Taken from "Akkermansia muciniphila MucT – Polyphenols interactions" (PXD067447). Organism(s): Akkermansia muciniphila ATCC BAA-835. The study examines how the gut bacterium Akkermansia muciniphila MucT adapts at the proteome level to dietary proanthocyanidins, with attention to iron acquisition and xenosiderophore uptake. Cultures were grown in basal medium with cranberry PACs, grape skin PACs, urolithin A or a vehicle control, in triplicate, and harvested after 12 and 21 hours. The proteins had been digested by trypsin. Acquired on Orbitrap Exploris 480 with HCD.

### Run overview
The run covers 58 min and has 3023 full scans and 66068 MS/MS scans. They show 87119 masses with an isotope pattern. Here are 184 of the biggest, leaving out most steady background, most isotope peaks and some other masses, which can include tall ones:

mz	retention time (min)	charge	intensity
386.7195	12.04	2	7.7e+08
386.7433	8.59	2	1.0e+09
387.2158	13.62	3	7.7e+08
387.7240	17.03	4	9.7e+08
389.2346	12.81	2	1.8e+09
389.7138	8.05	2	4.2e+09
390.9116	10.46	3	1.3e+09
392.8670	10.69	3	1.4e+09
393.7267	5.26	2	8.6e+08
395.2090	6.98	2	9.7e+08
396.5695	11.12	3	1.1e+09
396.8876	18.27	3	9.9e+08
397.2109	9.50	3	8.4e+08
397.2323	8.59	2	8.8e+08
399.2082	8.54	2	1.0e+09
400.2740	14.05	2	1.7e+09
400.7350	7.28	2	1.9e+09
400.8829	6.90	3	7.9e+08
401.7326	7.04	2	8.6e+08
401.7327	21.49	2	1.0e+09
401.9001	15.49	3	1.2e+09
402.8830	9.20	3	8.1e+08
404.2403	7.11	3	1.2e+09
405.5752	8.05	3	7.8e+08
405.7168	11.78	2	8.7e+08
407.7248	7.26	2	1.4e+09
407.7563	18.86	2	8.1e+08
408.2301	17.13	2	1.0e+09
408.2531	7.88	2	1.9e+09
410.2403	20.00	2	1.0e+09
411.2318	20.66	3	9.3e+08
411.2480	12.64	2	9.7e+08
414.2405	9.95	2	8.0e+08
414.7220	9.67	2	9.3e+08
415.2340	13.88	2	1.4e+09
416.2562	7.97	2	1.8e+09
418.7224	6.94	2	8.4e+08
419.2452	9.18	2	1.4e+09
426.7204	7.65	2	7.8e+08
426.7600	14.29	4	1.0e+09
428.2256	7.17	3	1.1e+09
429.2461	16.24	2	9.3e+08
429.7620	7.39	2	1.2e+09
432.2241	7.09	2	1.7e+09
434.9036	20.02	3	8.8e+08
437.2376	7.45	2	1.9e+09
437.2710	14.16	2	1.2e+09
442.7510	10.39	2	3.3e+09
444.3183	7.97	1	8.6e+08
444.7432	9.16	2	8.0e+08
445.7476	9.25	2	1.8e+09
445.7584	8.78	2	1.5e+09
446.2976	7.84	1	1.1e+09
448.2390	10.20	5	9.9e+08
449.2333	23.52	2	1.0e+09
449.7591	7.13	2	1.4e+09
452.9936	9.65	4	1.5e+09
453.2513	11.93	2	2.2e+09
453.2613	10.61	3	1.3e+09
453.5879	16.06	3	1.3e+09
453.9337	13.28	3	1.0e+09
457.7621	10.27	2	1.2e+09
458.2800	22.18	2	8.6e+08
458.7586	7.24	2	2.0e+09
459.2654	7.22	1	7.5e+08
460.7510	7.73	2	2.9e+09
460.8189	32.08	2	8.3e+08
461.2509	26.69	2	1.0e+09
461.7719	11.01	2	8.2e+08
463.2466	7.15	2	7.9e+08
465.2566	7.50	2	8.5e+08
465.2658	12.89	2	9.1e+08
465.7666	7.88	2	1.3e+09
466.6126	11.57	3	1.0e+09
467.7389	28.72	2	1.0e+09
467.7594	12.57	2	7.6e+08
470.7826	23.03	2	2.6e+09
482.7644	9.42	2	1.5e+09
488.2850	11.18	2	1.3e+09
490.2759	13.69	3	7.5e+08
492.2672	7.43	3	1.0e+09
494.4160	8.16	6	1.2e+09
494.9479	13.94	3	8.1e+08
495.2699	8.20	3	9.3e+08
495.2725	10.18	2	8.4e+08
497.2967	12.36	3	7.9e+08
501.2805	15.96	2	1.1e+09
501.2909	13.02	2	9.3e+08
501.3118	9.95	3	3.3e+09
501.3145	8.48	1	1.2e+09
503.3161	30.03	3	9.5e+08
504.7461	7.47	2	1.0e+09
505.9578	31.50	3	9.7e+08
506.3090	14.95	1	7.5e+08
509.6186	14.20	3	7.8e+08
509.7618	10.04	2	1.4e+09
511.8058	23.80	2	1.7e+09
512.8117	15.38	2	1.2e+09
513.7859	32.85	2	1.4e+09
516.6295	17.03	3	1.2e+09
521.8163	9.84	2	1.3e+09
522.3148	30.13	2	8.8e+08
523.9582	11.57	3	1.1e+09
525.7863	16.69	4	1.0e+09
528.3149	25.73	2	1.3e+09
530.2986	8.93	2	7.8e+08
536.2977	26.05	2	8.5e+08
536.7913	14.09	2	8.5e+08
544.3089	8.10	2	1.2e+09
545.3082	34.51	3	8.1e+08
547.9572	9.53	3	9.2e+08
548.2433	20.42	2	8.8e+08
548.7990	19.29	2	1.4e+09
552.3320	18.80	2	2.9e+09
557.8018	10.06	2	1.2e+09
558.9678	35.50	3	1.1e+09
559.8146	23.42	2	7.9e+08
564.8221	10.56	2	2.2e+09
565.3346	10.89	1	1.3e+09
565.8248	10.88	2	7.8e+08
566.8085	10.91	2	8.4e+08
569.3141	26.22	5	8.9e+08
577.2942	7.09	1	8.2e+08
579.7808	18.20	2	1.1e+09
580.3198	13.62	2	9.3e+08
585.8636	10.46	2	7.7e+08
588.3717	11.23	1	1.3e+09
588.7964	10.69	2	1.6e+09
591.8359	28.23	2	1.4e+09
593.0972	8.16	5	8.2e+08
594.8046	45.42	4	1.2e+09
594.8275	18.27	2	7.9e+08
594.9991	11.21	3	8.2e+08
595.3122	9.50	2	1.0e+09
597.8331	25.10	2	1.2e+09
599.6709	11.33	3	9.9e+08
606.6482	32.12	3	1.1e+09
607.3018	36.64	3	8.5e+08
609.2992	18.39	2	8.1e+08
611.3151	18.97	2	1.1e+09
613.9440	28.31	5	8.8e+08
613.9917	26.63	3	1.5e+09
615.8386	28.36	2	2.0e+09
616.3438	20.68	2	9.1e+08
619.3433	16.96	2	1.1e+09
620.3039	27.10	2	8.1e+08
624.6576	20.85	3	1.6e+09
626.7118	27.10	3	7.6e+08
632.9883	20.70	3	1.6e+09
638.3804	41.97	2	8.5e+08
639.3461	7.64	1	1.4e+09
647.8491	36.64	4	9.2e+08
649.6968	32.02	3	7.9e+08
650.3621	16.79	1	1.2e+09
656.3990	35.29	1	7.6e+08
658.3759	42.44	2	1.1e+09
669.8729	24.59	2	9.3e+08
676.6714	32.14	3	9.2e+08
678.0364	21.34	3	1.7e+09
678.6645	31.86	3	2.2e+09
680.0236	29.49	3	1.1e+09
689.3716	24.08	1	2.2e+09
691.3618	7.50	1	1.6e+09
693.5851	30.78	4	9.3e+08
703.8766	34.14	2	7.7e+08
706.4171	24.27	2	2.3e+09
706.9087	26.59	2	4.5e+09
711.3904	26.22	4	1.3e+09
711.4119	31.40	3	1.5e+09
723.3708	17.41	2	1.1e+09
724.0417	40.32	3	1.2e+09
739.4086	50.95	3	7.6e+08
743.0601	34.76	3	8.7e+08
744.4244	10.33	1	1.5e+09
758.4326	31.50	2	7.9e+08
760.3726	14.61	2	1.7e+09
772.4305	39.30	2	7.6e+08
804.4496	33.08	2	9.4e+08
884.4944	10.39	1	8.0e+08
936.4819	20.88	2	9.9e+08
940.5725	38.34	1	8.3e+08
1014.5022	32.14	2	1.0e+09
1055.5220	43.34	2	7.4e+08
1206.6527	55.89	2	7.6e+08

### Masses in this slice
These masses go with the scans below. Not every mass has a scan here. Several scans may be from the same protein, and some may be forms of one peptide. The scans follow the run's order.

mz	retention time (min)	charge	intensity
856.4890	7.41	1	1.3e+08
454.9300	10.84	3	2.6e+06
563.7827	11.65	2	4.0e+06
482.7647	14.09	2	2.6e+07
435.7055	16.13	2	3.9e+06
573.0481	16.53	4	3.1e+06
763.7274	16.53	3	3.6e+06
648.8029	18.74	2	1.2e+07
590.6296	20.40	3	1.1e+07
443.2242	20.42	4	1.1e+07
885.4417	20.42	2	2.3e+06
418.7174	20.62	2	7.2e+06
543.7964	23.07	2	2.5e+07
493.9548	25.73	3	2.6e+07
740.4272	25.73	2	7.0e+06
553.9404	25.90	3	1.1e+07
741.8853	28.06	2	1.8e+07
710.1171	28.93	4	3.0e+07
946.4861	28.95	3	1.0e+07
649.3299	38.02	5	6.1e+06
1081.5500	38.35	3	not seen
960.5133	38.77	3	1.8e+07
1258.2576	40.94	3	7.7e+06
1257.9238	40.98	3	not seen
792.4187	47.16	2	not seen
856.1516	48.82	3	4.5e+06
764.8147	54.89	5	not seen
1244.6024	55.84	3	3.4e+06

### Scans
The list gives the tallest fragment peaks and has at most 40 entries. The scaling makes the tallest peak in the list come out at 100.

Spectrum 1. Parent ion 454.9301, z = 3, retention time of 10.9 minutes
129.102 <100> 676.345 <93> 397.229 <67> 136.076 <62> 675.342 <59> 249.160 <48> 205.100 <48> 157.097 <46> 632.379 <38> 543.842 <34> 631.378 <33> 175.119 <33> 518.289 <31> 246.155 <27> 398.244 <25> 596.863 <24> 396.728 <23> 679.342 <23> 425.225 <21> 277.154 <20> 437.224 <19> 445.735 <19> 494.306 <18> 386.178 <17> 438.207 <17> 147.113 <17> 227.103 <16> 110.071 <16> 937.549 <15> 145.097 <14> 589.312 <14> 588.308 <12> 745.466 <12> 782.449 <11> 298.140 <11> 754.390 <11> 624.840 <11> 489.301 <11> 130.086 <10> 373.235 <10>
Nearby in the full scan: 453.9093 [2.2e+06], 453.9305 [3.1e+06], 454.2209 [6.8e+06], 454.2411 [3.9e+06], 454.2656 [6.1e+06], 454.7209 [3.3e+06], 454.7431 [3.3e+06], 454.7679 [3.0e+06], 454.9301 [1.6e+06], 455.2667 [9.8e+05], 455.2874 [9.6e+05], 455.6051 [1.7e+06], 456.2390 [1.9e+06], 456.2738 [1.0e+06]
Candidates:
  KPEAPLTHSLAAK, probability 90%
Source protein: Glycoside hydrolase family 95 (Amuc_0186, B2UM81)
Peak labels: imm. H at 110.07, y1-H2O at 129.10, y1-NH3 at 130.09, y3++ at 145.10, y1 at 147.11, y5 at 489.30, y9 at 937.55

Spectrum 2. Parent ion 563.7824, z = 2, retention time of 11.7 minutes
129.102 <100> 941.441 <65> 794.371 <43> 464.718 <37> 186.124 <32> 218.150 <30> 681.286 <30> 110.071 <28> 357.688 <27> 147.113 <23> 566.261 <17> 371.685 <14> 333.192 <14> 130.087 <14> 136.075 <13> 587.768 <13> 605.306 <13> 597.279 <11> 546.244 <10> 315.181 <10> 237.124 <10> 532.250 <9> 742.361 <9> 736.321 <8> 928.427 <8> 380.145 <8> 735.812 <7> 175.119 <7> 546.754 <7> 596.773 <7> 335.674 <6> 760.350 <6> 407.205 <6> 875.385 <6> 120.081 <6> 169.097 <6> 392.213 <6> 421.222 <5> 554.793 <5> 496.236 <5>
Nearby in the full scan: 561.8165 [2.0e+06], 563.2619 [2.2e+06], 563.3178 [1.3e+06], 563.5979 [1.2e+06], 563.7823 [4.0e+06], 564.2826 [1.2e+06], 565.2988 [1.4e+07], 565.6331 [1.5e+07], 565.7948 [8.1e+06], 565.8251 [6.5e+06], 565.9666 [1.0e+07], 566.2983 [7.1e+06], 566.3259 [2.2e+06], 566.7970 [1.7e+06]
Candidates:
  GKFLDC[Propionamide]SSAK, probability 90%
Source protein: L-aspartate oxidase (Amuc_1079, B2UR20)
Peak labels: imm. F at 120.08, y1-H2O at 129.10, y1-NH3 at 130.09, y1 at 147.11, b2-NH3 at 169.10, b2 at 186.12, y2 at 218.15, b3-H2O at 315.18, b3 at 333.19, y4 at 392.21, y5 at 566.26, y6 at 681.29, y7 at 794.37, y8 at 941.44

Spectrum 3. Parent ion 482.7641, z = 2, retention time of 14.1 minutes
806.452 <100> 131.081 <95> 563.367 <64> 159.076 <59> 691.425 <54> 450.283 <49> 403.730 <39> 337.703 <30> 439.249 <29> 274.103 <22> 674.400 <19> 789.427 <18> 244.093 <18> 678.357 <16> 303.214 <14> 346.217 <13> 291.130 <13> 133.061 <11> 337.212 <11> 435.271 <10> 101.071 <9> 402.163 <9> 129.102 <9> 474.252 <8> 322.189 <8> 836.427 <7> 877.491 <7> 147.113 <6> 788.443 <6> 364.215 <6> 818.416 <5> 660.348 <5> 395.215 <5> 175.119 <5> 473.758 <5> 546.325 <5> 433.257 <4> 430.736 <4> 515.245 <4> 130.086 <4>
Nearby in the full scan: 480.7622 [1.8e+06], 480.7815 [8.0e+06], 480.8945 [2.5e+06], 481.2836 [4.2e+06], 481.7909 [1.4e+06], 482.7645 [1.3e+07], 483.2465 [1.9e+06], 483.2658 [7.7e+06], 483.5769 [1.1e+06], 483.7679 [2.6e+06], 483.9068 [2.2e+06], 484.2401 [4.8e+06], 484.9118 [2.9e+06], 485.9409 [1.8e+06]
Candidates:
  SADQLFRK, probability 99%
Source protein: Glycoside hydrolase family 95 (Amuc_0186, B2UM81)
Peak labels: imm. Q at 101.07, y1-H2O at 129.10, y1-NH3 at 130.09, a2 at 131.08, y1 at 147.11, b2 at 159.08, int DQ at 244.09, b3 at 274.10, y2 at 303.21, y5-NH3++ at 337.70, y5++ at 346.22, y6-NH3++ at 395.22, b4 at 402.16, y6++ at 403.73, y7-NH3++ at 430.74, y3-NH3 at 433.26, y7++ at 439.25, y3 at 450.28, prec-H2O++ at 473.76, prec-NH3++ at 474.25, b5 at 515.25, y4 at 563.37, y5-NH3 at 674.40, y5 at 691.43, y6-H2O at 788.44, y6-NH3 at 789.43, y6 at 806.45, b7 at 818.42, y7 at 877.49

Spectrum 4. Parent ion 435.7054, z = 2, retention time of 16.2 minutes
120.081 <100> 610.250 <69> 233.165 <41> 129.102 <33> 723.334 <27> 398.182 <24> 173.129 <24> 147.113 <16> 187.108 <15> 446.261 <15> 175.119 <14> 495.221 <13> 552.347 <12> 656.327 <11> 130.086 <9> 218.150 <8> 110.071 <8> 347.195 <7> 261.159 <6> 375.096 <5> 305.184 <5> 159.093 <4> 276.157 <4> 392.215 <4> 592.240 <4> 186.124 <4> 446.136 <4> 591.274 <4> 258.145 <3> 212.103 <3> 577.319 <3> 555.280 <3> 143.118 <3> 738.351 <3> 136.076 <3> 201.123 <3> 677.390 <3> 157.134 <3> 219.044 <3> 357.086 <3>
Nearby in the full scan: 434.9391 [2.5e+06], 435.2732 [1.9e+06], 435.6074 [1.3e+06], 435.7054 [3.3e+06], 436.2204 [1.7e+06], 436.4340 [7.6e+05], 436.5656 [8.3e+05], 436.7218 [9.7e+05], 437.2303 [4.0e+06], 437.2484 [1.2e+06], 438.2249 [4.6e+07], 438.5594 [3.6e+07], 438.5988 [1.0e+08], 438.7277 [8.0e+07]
Relative to scan 2, the neutral mass is about 256.15 Da lighter. Shared peaks include that scan's y1, y2 and y4.
Candidates:
  FLDCSSAK, probability 99%
Source protein: L-aspartate oxidase (Amuc_1079, B2UR20)
Peak labels: imm. F at 120.08, y1-H2O at 129.10, y1-NH3 at 130.09, y1 at 147.11, y2-NH3 at 201.12, y2 at 218.15, int DC at 219.04, a2 at 233.17, b2 at 261.16, y3 at 305.18, y4 at 392.22, y5 at 495.22, y6-H2O at 592.24, y6 at 610.25, y7 at 723.33

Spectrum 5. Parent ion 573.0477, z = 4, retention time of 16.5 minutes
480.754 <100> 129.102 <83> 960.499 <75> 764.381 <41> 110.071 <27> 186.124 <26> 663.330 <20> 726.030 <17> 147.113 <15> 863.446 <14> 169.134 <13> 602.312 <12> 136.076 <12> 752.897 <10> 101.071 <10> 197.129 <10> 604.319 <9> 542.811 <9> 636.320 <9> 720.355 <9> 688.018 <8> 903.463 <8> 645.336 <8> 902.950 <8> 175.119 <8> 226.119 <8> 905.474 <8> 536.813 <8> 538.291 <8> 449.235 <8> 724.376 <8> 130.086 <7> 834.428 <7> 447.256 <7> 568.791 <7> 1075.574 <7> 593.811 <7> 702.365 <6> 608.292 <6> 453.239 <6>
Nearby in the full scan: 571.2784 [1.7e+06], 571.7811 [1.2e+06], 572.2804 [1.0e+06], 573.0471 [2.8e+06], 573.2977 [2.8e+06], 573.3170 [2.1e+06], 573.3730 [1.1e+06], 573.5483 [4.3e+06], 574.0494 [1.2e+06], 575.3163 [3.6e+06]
Candidates:
  LNEKHYGMLQGLNKSETAQK, probability 99%
Source protein: 2,3-bisphosphoglycerate-dependent phosphoglycerate mutase (gpmA, B2UQ72)
Peak labels: imm. Q at 101.07, imm. H at 110.07, y1-H2O at 129.10, y1-NH3 at 130.09, imm. Y at 136.08, y1 at 147.11, y4 at 447.26, y8++ at 453.24, y10++ at 538.29, prec-NH3++++ at 568.79, y11-NH3++ at 593.81, y11++ at 602.31, b5-H2O at 604.32, b11++ at 636.32, y6 at 663.33, y18+++ at 688.02, y13++ at 724.38, y19+++ at 726.03, y14++ at 752.90, y15++ at 834.43, y16++ at 902.95, y8 at 905.47, y10 at 1075.57

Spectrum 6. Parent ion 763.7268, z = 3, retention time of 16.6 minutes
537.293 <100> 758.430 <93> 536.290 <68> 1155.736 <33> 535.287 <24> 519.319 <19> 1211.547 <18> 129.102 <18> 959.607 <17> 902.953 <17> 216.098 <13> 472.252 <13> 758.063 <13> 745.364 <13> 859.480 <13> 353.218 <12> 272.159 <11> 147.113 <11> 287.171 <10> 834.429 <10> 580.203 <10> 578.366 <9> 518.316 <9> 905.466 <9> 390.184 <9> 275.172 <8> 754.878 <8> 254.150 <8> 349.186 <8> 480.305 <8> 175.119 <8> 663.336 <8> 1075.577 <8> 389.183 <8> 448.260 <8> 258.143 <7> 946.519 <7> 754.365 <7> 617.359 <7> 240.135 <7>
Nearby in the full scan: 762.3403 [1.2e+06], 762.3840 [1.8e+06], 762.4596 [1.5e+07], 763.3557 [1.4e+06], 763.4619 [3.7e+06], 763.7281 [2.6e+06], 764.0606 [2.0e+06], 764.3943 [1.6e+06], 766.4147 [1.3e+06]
The same neutral mass as scan 5, in a different charge state and at about the same time. Shared peaks include that scan's y1, y6, y8, y10, y15++ and y16++.
Candidates:
  LNEKHYGMLQGLNKSETAQK, probability 90%
Source protein: 2,3-bisphosphoglycerate-dependent phosphoglycerate mutase (gpmA, B2UQ72)
Peak labels: y1-H2O at 129.10, y1 at 147.11, y2-NH3 at 258.14, y2 at 275.17, y6 at 663.34, prec-NH3+++ at 758.06, y15++ at 834.43, y16++ at 902.95, y8 at 905.47, y10 at 1075.58

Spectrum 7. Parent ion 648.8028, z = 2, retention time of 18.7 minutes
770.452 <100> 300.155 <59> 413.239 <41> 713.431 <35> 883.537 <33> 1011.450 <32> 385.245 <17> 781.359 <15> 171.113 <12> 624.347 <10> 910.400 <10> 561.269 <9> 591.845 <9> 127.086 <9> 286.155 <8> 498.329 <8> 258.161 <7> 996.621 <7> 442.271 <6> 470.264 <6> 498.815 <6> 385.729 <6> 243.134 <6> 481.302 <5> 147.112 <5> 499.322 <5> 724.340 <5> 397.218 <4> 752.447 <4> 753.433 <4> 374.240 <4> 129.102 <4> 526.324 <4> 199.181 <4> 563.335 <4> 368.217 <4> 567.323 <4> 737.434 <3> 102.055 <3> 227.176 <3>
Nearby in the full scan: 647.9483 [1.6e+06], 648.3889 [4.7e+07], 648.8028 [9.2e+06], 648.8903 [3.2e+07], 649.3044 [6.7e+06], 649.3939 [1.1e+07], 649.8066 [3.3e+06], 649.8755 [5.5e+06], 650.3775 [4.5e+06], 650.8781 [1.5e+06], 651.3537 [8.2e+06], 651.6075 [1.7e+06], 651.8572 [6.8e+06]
Candidates:
  VWTEGYGTGNGR, probability 90%
Source protein: Glycoside hydrolase family 95 (Amuc_0186, B2UM81)
Peak labels: imm. E at 102.06, a2 at 258.16, b2 at 286.16, y6 at 561.27, y7 at 724.34, y8 at 781.36, y9 at 910.40, y10 at 1011.45
Looks chimeric with: IGELIGPGGKNIK, 2+, precursor 648.39. Ions: y1 at 147.11, b2 at 171.11, b3 at 300.16, y3 at 374.24, b4 at 413.24, b5 at 526.32, y7 at 713.43, y8 at 770.45, y9 at 883.54, y10 at 996.62

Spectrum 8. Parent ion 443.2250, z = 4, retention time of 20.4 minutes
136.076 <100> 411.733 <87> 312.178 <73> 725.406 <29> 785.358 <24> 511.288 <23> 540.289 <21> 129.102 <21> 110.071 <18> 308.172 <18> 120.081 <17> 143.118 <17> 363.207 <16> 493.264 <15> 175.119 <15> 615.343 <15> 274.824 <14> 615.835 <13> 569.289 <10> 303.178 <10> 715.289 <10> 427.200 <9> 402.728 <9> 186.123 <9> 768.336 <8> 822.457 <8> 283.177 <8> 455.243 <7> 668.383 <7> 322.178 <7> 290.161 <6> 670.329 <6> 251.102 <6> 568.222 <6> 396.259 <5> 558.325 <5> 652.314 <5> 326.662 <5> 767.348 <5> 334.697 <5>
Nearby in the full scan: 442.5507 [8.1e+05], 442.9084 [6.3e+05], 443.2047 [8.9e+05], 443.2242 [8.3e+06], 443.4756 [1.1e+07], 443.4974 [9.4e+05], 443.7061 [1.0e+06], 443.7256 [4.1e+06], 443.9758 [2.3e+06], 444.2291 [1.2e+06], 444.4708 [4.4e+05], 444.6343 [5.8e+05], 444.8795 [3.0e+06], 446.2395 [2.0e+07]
Candidates:
  GLHFNTDYPGKLDHR, probability 99%
Source protein: L-aspartate oxidase (Amuc_1079, B2UR20)
Peak labels: imm. H at 110.07, imm. F at 120.08, imm. Y at 136.08, a2 at 143.12, y1 at 175.12, int GK at 186.12, y7+++ at 274.82, int PGK at 283.18, b3-H2O at 290.16, b3 at 308.17, y2 at 312.18, b6-H2O++ at 326.66, y5++ at 334.70, y6++ at 363.21, int PGKL at 396.26, y7-H2O++ at 402.73, y7++ at 411.73, y3 at 427.20, b4 at 455.24, y8++ at 493.26, int PGKLD at 511.29, y4 at 540.29, b5 at 569.29, b6-H2O at 652.31, y5 at 668.38, b6 at 670.33, y6 at 725.41, b7-H2O at 767.35, b7-NH3 at 768.34, b7 at 785.36, y7 at 822.46

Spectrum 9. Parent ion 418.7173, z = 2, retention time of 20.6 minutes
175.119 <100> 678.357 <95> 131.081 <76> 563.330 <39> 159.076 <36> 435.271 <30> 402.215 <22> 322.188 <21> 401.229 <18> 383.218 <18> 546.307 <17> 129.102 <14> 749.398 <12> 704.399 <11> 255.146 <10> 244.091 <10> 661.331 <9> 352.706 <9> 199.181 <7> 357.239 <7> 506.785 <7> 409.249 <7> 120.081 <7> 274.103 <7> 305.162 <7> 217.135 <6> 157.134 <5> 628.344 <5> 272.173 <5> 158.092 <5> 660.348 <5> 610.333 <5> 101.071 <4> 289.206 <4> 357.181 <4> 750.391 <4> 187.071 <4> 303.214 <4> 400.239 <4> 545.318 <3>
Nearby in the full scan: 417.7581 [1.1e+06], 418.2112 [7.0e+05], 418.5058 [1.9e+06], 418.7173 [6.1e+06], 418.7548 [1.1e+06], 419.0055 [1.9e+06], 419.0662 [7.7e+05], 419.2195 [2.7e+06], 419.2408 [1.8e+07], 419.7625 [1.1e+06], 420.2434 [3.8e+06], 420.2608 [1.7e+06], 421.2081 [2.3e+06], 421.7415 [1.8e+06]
Relative to scan 3, the neutral mass is about 128.09 Da lighter. Shared peaks include that scan's b2 and b3. Moved by the same mass: scan 3's y2 to 175.12 (y1 here), y3 to 322.19 (y2 here), y4 to 435.27 (y3 here), y5 to 563.33 (y4 here), y6 to 678.36 (y5 here).
Candidates:
  SADQLFR, probability 99%
Source protein: Glycoside hydrolase family 95 (Amuc_0186, B2UM81)
Peak labels: imm. Q at 101.07, imm. F at 120.08, a2 at 131.08, y1-NH3 at 158.09, b2 at 159.08, y1 at 175.12, int AD at 187.07, int DQ at 244.09, b3 at 274.10, y2-NH3 at 305.16, y2 at 322.19, y3 at 435.27, y4-H2O at 545.32, y4-NH3 at 546.31, y4 at 563.33, y5-H2O at 660.35, y5-NH3 at 661.33, y5 at 678.36, y6 at 749.40

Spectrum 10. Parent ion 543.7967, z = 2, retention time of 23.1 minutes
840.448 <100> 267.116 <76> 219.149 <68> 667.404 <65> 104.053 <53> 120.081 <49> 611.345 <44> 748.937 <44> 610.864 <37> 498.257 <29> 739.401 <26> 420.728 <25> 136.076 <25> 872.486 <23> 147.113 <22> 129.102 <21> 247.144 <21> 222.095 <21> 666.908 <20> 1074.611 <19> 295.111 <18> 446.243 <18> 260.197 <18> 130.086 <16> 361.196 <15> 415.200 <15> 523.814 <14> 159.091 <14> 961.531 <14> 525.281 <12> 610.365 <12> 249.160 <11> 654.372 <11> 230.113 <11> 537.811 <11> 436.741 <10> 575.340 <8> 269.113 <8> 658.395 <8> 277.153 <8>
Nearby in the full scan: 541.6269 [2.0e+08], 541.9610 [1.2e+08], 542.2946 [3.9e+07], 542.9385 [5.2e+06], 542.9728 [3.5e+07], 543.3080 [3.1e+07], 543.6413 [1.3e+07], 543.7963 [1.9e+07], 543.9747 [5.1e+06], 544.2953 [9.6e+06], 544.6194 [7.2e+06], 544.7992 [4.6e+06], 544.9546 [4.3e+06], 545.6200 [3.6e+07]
Candidates:
  FVTQLHRW, probability 99%
Source protein: L-aspartate oxidase (Amuc_1079, B2UR20)
Peak labels: imm. F at 120.08, imm. W at 159.09, a2 at 219.15, b2 at 247.14, y2 at 361.20, y6++ at 420.73, y3 at 498.26, y4 at 611.35, y5 at 739.40, y6 at 840.45

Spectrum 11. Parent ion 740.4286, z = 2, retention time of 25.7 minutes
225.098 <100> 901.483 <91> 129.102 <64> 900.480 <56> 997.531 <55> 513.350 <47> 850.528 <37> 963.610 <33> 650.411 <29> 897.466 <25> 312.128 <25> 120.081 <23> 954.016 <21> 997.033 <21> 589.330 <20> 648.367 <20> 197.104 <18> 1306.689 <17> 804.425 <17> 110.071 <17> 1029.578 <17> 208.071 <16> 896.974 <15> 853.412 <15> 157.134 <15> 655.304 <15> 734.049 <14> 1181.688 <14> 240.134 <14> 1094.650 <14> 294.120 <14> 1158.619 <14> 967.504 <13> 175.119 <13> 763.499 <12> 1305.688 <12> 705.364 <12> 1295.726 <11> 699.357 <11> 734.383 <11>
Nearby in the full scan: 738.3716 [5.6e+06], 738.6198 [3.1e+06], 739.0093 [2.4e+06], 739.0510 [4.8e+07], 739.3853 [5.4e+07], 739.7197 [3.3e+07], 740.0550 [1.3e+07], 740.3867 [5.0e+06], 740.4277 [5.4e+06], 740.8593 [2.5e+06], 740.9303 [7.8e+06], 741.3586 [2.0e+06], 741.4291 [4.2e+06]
Candidates:
  ALNSMLSLHPLRK, probability 99%
Source protein: L-aspartate oxidase (Amuc_1079, B2UR20)
Peak labels: imm. H at 110.07, y1-H2O at 129.10, a2 at 157.13, y4 at 513.35, b11++ at 589.33, y11++ at 648.37, y5 at 650.41, b7-H2O at 699.36, y6 at 763.50, y7 at 850.53, y8 at 963.61, b9 at 967.50, y9 at 1094.65, y10 at 1181.69, y11 at 1295.73

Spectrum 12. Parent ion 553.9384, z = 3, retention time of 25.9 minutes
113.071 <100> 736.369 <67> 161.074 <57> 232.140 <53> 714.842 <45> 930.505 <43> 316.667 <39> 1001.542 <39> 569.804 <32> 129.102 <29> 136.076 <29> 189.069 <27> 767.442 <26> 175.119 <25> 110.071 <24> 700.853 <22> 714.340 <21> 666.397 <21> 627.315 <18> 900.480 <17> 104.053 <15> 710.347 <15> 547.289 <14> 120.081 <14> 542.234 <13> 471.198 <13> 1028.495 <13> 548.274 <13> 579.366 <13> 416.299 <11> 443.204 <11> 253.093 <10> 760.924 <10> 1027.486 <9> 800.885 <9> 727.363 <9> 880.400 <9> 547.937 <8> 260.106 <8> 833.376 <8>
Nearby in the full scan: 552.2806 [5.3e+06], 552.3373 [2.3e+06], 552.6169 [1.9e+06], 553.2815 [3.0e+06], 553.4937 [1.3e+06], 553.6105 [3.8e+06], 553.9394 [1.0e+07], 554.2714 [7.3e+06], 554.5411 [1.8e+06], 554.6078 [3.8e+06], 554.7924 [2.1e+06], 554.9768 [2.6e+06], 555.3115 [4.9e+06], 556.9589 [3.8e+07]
Candidates:
  GMAFDHAYTSYLKR, probability 99%
Source protein: 2,3-bisphosphoglycerate-dependent phosphoglycerate mutase (gpmA, B2UQ72)
Peak labels: imm. M at 104.05, imm. H at 110.07, imm. F at 120.08, imm. Y at 136.08, a2 at 161.07, y1 at 175.12, b2 at 189.07, int DH at 253.09, b3 at 260.11, y3 at 416.30, int AFDH at 471.20, prec-H2O+++ at 547.94, prec-H2O+++ 13C at 548.27, y9++ at 569.80, y4 at 579.37, y10++ at 627.32, y5 at 666.40, y11++ at 700.85, y12-H2O++ at 727.36, y12++ at 736.37, y6 at 767.44, y7 at 930.51, y8 at 1001.54

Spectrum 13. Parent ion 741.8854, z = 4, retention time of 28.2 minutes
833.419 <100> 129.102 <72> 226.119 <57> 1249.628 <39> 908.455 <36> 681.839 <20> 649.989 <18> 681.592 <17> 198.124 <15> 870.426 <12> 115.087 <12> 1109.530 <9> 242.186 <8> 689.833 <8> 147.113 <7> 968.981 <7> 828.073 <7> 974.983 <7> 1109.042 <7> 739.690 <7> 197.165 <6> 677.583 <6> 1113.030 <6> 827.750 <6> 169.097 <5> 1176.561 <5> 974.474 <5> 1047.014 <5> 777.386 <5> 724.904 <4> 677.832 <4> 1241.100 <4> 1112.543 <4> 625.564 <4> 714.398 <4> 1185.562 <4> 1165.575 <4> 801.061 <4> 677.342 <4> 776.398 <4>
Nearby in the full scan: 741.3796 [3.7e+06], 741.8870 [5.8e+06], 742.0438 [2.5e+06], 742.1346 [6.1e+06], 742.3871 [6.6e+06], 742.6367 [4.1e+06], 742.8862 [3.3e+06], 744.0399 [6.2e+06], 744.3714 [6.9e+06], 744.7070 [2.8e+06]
Candidates:
  KIPQPAIGPDGRVQEWRQPFEEMQK, probability 90%
Source protein: Glycoside hydrolase family 95 (Amuc_0186, B2UM81)
Peak labels: y1-H2O at 129.10, y1 at 147.11, int PA at 169.10, int PQ-CO at 198.12, int PQ at 226.12, b2 at 242.19, y15+++ at 649.99, y23++++ at 681.59, y23++++ 13C at 681.84, y10++ at 689.83, y18+++ at 739.69, y19+++ at 777.39, y20+++ at 801.06, y21+++ at 833.42, y23+++ at 908.46, y15++ at 974.47, y15++ 13C at 974.98, y18++ at 1109.04, y19++ at 1165.58, y21-NH3++ at 1241.10, y21++ at 1249.63

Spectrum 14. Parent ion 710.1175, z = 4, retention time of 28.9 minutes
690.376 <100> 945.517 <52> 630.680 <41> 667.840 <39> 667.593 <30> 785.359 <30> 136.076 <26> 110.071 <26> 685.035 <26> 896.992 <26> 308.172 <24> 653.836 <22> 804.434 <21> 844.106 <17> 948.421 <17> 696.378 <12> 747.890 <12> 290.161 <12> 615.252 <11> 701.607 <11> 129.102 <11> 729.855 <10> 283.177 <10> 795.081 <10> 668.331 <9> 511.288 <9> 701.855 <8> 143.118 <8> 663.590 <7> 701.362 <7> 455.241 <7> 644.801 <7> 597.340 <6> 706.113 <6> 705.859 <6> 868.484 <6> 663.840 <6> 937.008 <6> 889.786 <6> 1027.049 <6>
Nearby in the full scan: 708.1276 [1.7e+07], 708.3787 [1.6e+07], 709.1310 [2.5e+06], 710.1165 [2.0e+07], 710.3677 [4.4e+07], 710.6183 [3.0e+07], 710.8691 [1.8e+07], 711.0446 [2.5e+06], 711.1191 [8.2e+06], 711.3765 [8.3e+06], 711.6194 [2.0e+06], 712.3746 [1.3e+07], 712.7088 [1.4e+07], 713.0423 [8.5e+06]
Compared with scan 8, this peptide measures about 1067.57 Da heavier. The peaks in common include that scan's b3, b4 and b7. Shifted by that mass, divided by the ion's charge: that scan's y5++ to 868.48 (y13++ here), y6++ to 896.99 (y14++ here), y7++ to 945.52 (y15++ here), y7+++ to 630.68 (y15+++ here), y8++ to 1027.05 (y16++ here).
Candidates:
  GLHFNTDYPGKLDHRFVTQLHRW, probability 90%
Source protein: L-aspartate oxidase (Amuc_1079, B2UR20)
Peak labels: imm. H at 110.07, imm. Y at 136.08, a2 at 143.12, int PGK at 283.18, b3-H2O at 290.16, b3 at 308.17, b4 at 455.24, int PGKLD at 511.29, y15+++ at 630.68, y21++++ at 667.59, y21++++ 13C at 667.84, y16+++ at 685.04, y10++ at 690.38, prec-NH3++++ at 705.86, prec-NH3++++ 13C at 706.11, b13++ at 729.86, y11++ at 747.89, b7 at 785.36, y19+++ at 795.08, y12++ at 804.43, y13++ at 868.48, y21+++ at 889.79, y14++ at 896.99, y15-NH3++ at 937.01, y15++ at 945.52, b8 at 948.42, y16++ at 1027.05

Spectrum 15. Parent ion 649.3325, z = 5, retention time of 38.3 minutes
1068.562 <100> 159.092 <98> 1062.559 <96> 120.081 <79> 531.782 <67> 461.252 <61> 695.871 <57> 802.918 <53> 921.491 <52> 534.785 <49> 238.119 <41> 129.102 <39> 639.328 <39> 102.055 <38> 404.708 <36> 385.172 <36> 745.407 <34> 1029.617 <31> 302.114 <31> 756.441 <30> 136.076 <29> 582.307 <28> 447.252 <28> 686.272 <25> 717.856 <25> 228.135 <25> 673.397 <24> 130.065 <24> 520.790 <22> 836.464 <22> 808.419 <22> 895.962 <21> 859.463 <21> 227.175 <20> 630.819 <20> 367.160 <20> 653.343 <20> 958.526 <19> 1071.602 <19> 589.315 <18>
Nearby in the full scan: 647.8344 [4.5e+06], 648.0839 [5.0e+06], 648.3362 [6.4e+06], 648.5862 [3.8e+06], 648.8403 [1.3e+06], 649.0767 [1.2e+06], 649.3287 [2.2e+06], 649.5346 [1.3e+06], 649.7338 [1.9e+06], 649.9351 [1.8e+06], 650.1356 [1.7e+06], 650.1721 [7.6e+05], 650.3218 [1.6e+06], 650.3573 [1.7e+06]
Candidates:
  HISHLYGLFPGTEWDVLNTPEYAEAVRK, probability 90%
Source protein: Glycoside hydrolase family 95 (Amuc_0186, B2UM81)
Peak labels: imm. E at 102.06, imm. F at 120.08, y1-H2O at 129.10, imm. Y at 136.08, imm. W at 159.09, int LN at 228.14, int WD at 302.11, int PGTE at 385.17, b7++ at 404.71, b8++ at 461.25, y9++ at 531.78, b9++ at 534.79, y10++ at 582.31, y11-NH3++ at 630.82, y11++ at 639.33, b12-H2O++ at 653.34, y6 at 673.40, y12++ at 695.87, b13-H2O++ at 717.86, y13++ at 745.41, y14++ at 802.92, b7 at 808.42, y7 at 836.46, y15++ at 895.96, b8 at 921.49, y9 at 1062.56, b9 at 1068.56

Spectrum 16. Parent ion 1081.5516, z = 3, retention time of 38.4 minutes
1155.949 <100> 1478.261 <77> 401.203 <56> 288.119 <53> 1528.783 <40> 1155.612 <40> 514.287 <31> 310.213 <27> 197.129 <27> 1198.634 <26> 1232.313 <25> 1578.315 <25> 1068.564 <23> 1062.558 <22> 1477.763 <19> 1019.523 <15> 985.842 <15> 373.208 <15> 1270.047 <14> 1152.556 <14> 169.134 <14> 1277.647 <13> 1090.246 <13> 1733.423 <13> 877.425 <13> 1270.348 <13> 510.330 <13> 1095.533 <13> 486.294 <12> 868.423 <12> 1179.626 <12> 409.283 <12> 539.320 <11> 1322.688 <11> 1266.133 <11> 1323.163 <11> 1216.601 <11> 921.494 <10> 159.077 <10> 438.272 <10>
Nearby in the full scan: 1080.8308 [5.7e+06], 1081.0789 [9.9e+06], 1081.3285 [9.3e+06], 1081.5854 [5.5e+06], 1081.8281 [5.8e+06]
Same neutral mass as scan 15, in a different charge state and at about the same time. The peaks in common include scan 15's b8, b9 and y9.
Candidates:
  HISHLYGLFPGTEWDVLNTPEYAEAVRK, probability 60%
Source protein: Glycoside hydrolase family 95 (Amuc_0186, B2UM81), if the peptide is right
Peak labels: b15-H2O++ at 868.42, b15++ at 877.43, b8 at 921.49, y9 at 1062.56, b9 at 1068.56, y11 at 1277.65

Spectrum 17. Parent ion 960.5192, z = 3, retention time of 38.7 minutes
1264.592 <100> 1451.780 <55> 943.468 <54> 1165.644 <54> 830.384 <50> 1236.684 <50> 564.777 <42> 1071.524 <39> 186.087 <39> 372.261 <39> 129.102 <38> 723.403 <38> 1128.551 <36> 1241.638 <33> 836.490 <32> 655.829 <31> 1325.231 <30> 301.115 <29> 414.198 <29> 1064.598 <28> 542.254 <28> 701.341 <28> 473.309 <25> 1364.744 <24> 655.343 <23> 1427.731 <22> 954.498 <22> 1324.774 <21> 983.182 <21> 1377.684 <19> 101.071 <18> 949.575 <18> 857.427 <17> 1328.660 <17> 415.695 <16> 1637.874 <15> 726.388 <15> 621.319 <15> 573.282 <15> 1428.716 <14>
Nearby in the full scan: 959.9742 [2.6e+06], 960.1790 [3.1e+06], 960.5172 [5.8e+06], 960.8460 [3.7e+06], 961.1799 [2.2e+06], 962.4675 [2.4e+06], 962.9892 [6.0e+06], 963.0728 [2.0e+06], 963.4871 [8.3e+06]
Candidates: unknown
Seems to contain ions of: MRDVAQEIQGLSVSQATDILSYTPKK, 3+, precursor 960.18. Ions: y3 at 372.26, y4 at 473.31, b5 at 573.28, b6 at 701.34, y6 at 723.40, b7 at 830.38, y7 at 836.49, b8 at 943.47, y8 at 949.58, y9 at 1064.60, b9 at 1071.52, b10 at 1128.55, y10 at 1165.64, y11 at 1236.68, b11 at 1241.64, b12 at 1328.66, y12 at 1364.74, b13 at 1427.73, y13 at 1451.78, y15 at 1637.87

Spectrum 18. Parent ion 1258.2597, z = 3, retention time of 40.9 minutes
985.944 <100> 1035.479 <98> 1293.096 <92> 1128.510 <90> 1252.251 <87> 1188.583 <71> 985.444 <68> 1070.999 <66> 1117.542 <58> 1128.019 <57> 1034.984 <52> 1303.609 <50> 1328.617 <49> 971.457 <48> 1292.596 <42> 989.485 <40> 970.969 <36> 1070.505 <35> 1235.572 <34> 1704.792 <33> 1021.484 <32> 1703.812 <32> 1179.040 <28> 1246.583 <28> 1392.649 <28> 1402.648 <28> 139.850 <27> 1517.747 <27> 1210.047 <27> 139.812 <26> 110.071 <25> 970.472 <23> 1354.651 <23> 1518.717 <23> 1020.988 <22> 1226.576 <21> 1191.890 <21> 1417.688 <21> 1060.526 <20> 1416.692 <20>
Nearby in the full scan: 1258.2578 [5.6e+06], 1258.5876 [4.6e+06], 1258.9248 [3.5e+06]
Candidates:
  AQGGIAAVWDRNDSFEDHVADTLDAGAGLCNEQAVR as its M+1 isotope, probability 25%
  AQGGIAAVWDRN[Deamidated]DSFEDHVADTLDAGAGLCNEQAVR, probability 5%
Deamidation and a 13C precursor both add about 1 Da.
Source protein: L-aspartate oxidase (Amuc_1079, B2UR20), if the peptide is right
Peak labels, taking the likeliest candidate: imm. H at 110.07, y19++ at 970.47, y19++ 13C at 970.97, b18++ at 985.44, b18++ 13C at 985.94, y9 at 989.49, b19++ at 1034.98, b19++ 13C at 1035.48, y10 at 1060.53, b20++ at 1070.51, b20++ 13C at 1071.00, y11 at 1117.54, b21++ at 1128.02, b21++ 13C at 1128.51, y12 at 1188.58, b23-NH3++ at 1226.58, prec-NH3+++ at 1252.25, b24++ at 1292.60, b24++ 13C at 1293.10, y13 at 1303.61, b13 at 1354.65, y14 at 1416.69, y14 13C at 1417.69, y15 at 1517.75, y17 at 1703.81

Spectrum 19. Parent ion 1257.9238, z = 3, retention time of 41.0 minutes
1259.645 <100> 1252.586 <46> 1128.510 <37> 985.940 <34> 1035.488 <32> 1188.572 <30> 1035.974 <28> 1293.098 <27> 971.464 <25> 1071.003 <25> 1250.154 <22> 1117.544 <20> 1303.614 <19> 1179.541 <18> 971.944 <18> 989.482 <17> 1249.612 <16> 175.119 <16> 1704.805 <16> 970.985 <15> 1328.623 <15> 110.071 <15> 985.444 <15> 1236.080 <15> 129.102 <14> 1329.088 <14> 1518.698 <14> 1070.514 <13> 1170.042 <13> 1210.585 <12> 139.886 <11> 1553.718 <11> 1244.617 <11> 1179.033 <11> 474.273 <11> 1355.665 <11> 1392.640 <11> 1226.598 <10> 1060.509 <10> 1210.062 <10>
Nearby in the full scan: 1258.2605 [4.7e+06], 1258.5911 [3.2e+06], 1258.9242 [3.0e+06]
Candidates:
  AQGGIAAVWDRNDSFEDHVADTLDAGAGLCNEQAVR, probability 60%
Source protein: L-aspartate oxidase (Amuc_1079, B2UR20), if the peptide is right
Peak labels: imm. H at 110.07, y1 at 175.12, y9-H2O at 971.46, b18++ at 985.44, b18++ 13C at 985.94, y9 at 989.48, y10 at 1060.51, b20++ at 1070.51, y11 at 1117.54, b22-NH3++ at 1170.04, y12 at 1188.57, y13 at 1303.61

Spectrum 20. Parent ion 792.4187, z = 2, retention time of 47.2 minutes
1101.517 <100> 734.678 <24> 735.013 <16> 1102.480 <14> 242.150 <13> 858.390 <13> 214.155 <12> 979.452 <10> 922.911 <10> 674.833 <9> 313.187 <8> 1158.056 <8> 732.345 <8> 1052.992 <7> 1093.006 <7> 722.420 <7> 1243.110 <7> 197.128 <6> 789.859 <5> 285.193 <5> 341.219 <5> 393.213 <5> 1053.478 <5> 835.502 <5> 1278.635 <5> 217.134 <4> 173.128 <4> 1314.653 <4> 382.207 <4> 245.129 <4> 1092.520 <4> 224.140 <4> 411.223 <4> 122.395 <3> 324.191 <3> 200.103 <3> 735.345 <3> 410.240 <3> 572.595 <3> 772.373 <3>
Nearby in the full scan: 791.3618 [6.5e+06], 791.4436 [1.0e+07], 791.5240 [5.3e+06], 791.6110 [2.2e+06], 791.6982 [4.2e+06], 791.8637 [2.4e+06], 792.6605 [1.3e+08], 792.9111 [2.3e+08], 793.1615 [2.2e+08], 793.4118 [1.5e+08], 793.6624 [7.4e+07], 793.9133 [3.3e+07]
Candidates:
  [Acetyl]-QSLIKLHPGMMMR, probability 40%
Source protein: Potassium-transporting ATPase ATP-binding subunit (kdpB, B2UR92), if the peptide is right
Peak labels: nothing assigned

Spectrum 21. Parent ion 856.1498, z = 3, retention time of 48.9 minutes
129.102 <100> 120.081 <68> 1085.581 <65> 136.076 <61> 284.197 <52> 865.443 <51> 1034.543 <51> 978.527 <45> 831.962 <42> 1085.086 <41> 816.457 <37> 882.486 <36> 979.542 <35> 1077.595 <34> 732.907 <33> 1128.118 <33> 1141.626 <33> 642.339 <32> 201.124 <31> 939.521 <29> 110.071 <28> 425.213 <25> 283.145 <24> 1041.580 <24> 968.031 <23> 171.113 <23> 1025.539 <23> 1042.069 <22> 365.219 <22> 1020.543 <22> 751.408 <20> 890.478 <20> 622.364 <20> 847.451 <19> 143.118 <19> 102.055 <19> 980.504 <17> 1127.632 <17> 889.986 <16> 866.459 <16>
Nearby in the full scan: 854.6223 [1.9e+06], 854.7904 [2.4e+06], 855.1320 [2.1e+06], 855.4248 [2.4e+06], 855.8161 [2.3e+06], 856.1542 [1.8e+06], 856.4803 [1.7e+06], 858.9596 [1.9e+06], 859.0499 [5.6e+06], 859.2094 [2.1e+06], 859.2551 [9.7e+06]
Candidates:
  LGILSFGVFPKETVVLNEGSIFAK as its M+1 isotope, probability 99%
Source protein: Glycoside hydrolase family 95 (Amuc_0186, B2UM81)
Peak labels: imm. E at 102.06, imm. F at 120.08, y1-H2O at 129.10, a2 at 143.12, b2 at 171.11, y2-NH3 at 201.12, b3 at 284.20, y3 at 365.22, y6 at 622.36, y7 at 751.41, y15++ at 816.46, y8 at 865.44, y16++ at 889.99, y17++ at 939.52, y18++ at 968.03, y9 at 978.53, y19++ at 1041.58, y10 at 1077.60, y20++ at 1085.09, y20++ 13C at 1085.58, y21++ at 1141.63

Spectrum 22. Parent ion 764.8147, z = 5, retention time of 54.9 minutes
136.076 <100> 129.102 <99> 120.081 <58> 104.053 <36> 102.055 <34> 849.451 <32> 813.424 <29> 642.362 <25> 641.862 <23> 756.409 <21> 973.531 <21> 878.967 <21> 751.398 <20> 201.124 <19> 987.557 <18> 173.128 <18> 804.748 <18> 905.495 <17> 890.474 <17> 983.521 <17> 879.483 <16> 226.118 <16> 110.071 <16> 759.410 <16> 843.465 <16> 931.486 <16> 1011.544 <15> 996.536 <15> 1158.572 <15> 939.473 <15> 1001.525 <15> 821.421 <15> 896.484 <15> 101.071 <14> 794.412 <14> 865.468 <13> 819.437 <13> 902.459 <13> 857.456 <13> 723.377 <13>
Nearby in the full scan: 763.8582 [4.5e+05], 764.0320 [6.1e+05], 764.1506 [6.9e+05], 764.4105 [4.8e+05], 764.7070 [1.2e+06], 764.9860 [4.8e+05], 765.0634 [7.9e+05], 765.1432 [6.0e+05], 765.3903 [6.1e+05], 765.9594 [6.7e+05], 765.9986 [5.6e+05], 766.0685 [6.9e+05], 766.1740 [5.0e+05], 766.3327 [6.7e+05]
Candidates: no confident match

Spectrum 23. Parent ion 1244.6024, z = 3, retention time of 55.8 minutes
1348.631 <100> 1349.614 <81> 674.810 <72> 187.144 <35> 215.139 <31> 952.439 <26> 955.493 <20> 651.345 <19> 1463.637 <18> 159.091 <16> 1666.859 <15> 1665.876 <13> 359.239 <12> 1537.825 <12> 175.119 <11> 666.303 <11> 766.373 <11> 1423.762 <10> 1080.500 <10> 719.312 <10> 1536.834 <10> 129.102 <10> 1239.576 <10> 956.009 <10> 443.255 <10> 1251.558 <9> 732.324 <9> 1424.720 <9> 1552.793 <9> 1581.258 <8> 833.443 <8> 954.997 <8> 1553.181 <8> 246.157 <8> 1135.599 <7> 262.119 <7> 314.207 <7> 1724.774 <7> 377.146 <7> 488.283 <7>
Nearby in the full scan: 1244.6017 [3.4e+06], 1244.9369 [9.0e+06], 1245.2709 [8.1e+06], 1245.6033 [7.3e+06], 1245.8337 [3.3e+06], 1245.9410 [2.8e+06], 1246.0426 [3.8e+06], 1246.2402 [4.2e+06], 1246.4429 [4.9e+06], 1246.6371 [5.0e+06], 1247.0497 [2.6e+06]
Candidates:
  TIVEEGPDAIRELLEWGVNFDPGNQGEDYELAR, probability 99%
Source protein: L-aspartate oxidase (Amuc_1079, B2UR20)
Peak labels: imm. W at 159.09, y1 at 175.12, a2 at 187.14, b2 at 215.14, y2 at 246.16, int NF at 262.12, b3 at 314.21, y3 at 359.24, int NFD at 377.15, b4 at 443.26, y4 at 488.28, y5 at 651.35, y12-NH3++ at 666.30, y12++ at 674.81, y13++ at 732.32, y6 at 766.37, b15++ at 833.44, y8 at 952.44, b17++ at 955.00, y9 at 1080.50, y11 at 1251.56, y12 at 1348.63, b13 at 1423.76, y13 at 1463.64, b14 at 1536.83, b14 13C at 1537.83, b15 at 1665.88, y15 at 1724.77

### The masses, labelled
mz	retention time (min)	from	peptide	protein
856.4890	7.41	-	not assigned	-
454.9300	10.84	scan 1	KPEAPLTHSLAAK	Glycoside hydrolase family 95 (B2UM81)
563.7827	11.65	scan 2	GKFLDC[Propionamide]SSAK	L-aspartate oxidase (B2UR20)
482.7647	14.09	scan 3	SADQLFRK	Glycoside hydrolase family 95 (B2UM81)
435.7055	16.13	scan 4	FLDCSSAK	L-aspartate oxidase (B2UR20)
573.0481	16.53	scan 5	LNEKHYGMLQGLNKSETAQK	gpmA
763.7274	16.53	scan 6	LNEKHYGMLQGLNKSETAQK	gpmA
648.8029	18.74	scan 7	VWTEGYGTGNGR	Glycoside hydrolase family 95 (B2UM81)
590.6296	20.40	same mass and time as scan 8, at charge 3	GLHFNTDYPGKLDHR	L-aspartate oxidase (B2UR20)
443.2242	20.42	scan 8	GLHFNTDYPGKLDHR	L-aspartate oxidase (B2UR20)
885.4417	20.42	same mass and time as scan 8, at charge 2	GLHFNTDYPGKLDHR	L-aspartate oxidase (B2UR20)
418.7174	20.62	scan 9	SADQLFR	Glycoside hydrolase family 95 (B2UM81)
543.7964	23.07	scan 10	FVTQLHRW	L-aspartate oxidase (B2UR20)
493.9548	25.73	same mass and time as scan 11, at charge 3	ALNSMLSLHPLRK	L-aspartate oxidase (B2UR20)
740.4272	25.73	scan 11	ALNSMLSLHPLRK	L-aspartate oxidase (B2UR20)
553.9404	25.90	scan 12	GMAFDHAYTSYLKR	gpmA
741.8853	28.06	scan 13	KIPQPAIGPDGRVQEWRQPFEEMQK	Glycoside hydrolase family 95 (B2UM81)
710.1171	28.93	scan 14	GLHFNTDYPGKLDHRFVTQLHRW	L-aspartate oxidase (B2UR20)
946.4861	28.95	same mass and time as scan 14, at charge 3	GLHFNTDYPGKLDHRFVTQLHRW	L-aspartate oxidase (B2UR20)
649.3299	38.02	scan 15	HISHLYGLFPGTEWDVLNTPEYAEAVRK	Glycoside hydrolase family 95 (B2UM81)
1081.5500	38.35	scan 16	HISHLYGLFPGTEWDVLNTPEYAEAVRK (uncertain)	Glycoside hydrolase family 95 (B2UM81), if the peptide is right
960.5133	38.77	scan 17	not assigned	-
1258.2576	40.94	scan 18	AQGGIAAVWDRNDSFEDHVADTLDAGAGLCNEQAVR as its M+1 isotope (only a guess)	L-aspartate oxidase (B2UR20), if the peptide is right
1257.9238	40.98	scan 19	AQGGIAAVWDRNDSFEDHVADTLDAGAGLCNEQAVR (uncertain)	L-aspartate oxidase (B2UR20), if the peptide is right
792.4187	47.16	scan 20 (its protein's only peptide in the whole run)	[Acetyl]-QSLIKLHPGMMMR (only a guess)	kdpB, if the peptide is right (rests on one peptide)
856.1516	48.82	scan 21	LGILSFGVFPKETVVLNEGSIFAK as its M+1 isotope	Glycoside hydrolase family 95 (B2UM81)
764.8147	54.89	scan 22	not assigned	-
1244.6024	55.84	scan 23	TIVEEGPDAIRELLEWGVNFDPGNQGEDYELAR	L-aspartate oxidase (B2UR20)

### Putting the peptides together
- Scans 1, 3, 7, 9, 13, 15 and 21: 7 peptides of Glycoside hydrolase family 95 (Amuc_0186, B2UM81). These scans cover residues 39-74, 101-108, 263-275, 568-592 and 596-623 of its 788 residues. Scan 16 may belong here too.
- Scans 2, 4, 8, 10, 11, 14 and 23: 7 peptides of L-aspartate oxidase (Amuc_1079, B2UR20). These scans cover residues 34-43, 80-112, 399-411 and 512-534 of its 534 residues. Scans 18 and 19 may belong here too.
- Scans 5, 6 and 12: 2 peptides of 2,3-bisphosphoglycerate-dependent phosphoglycerate mutase (gpmA, B2UQ72). These scans cover residues 47-60 and 85-104 of its 601 residues.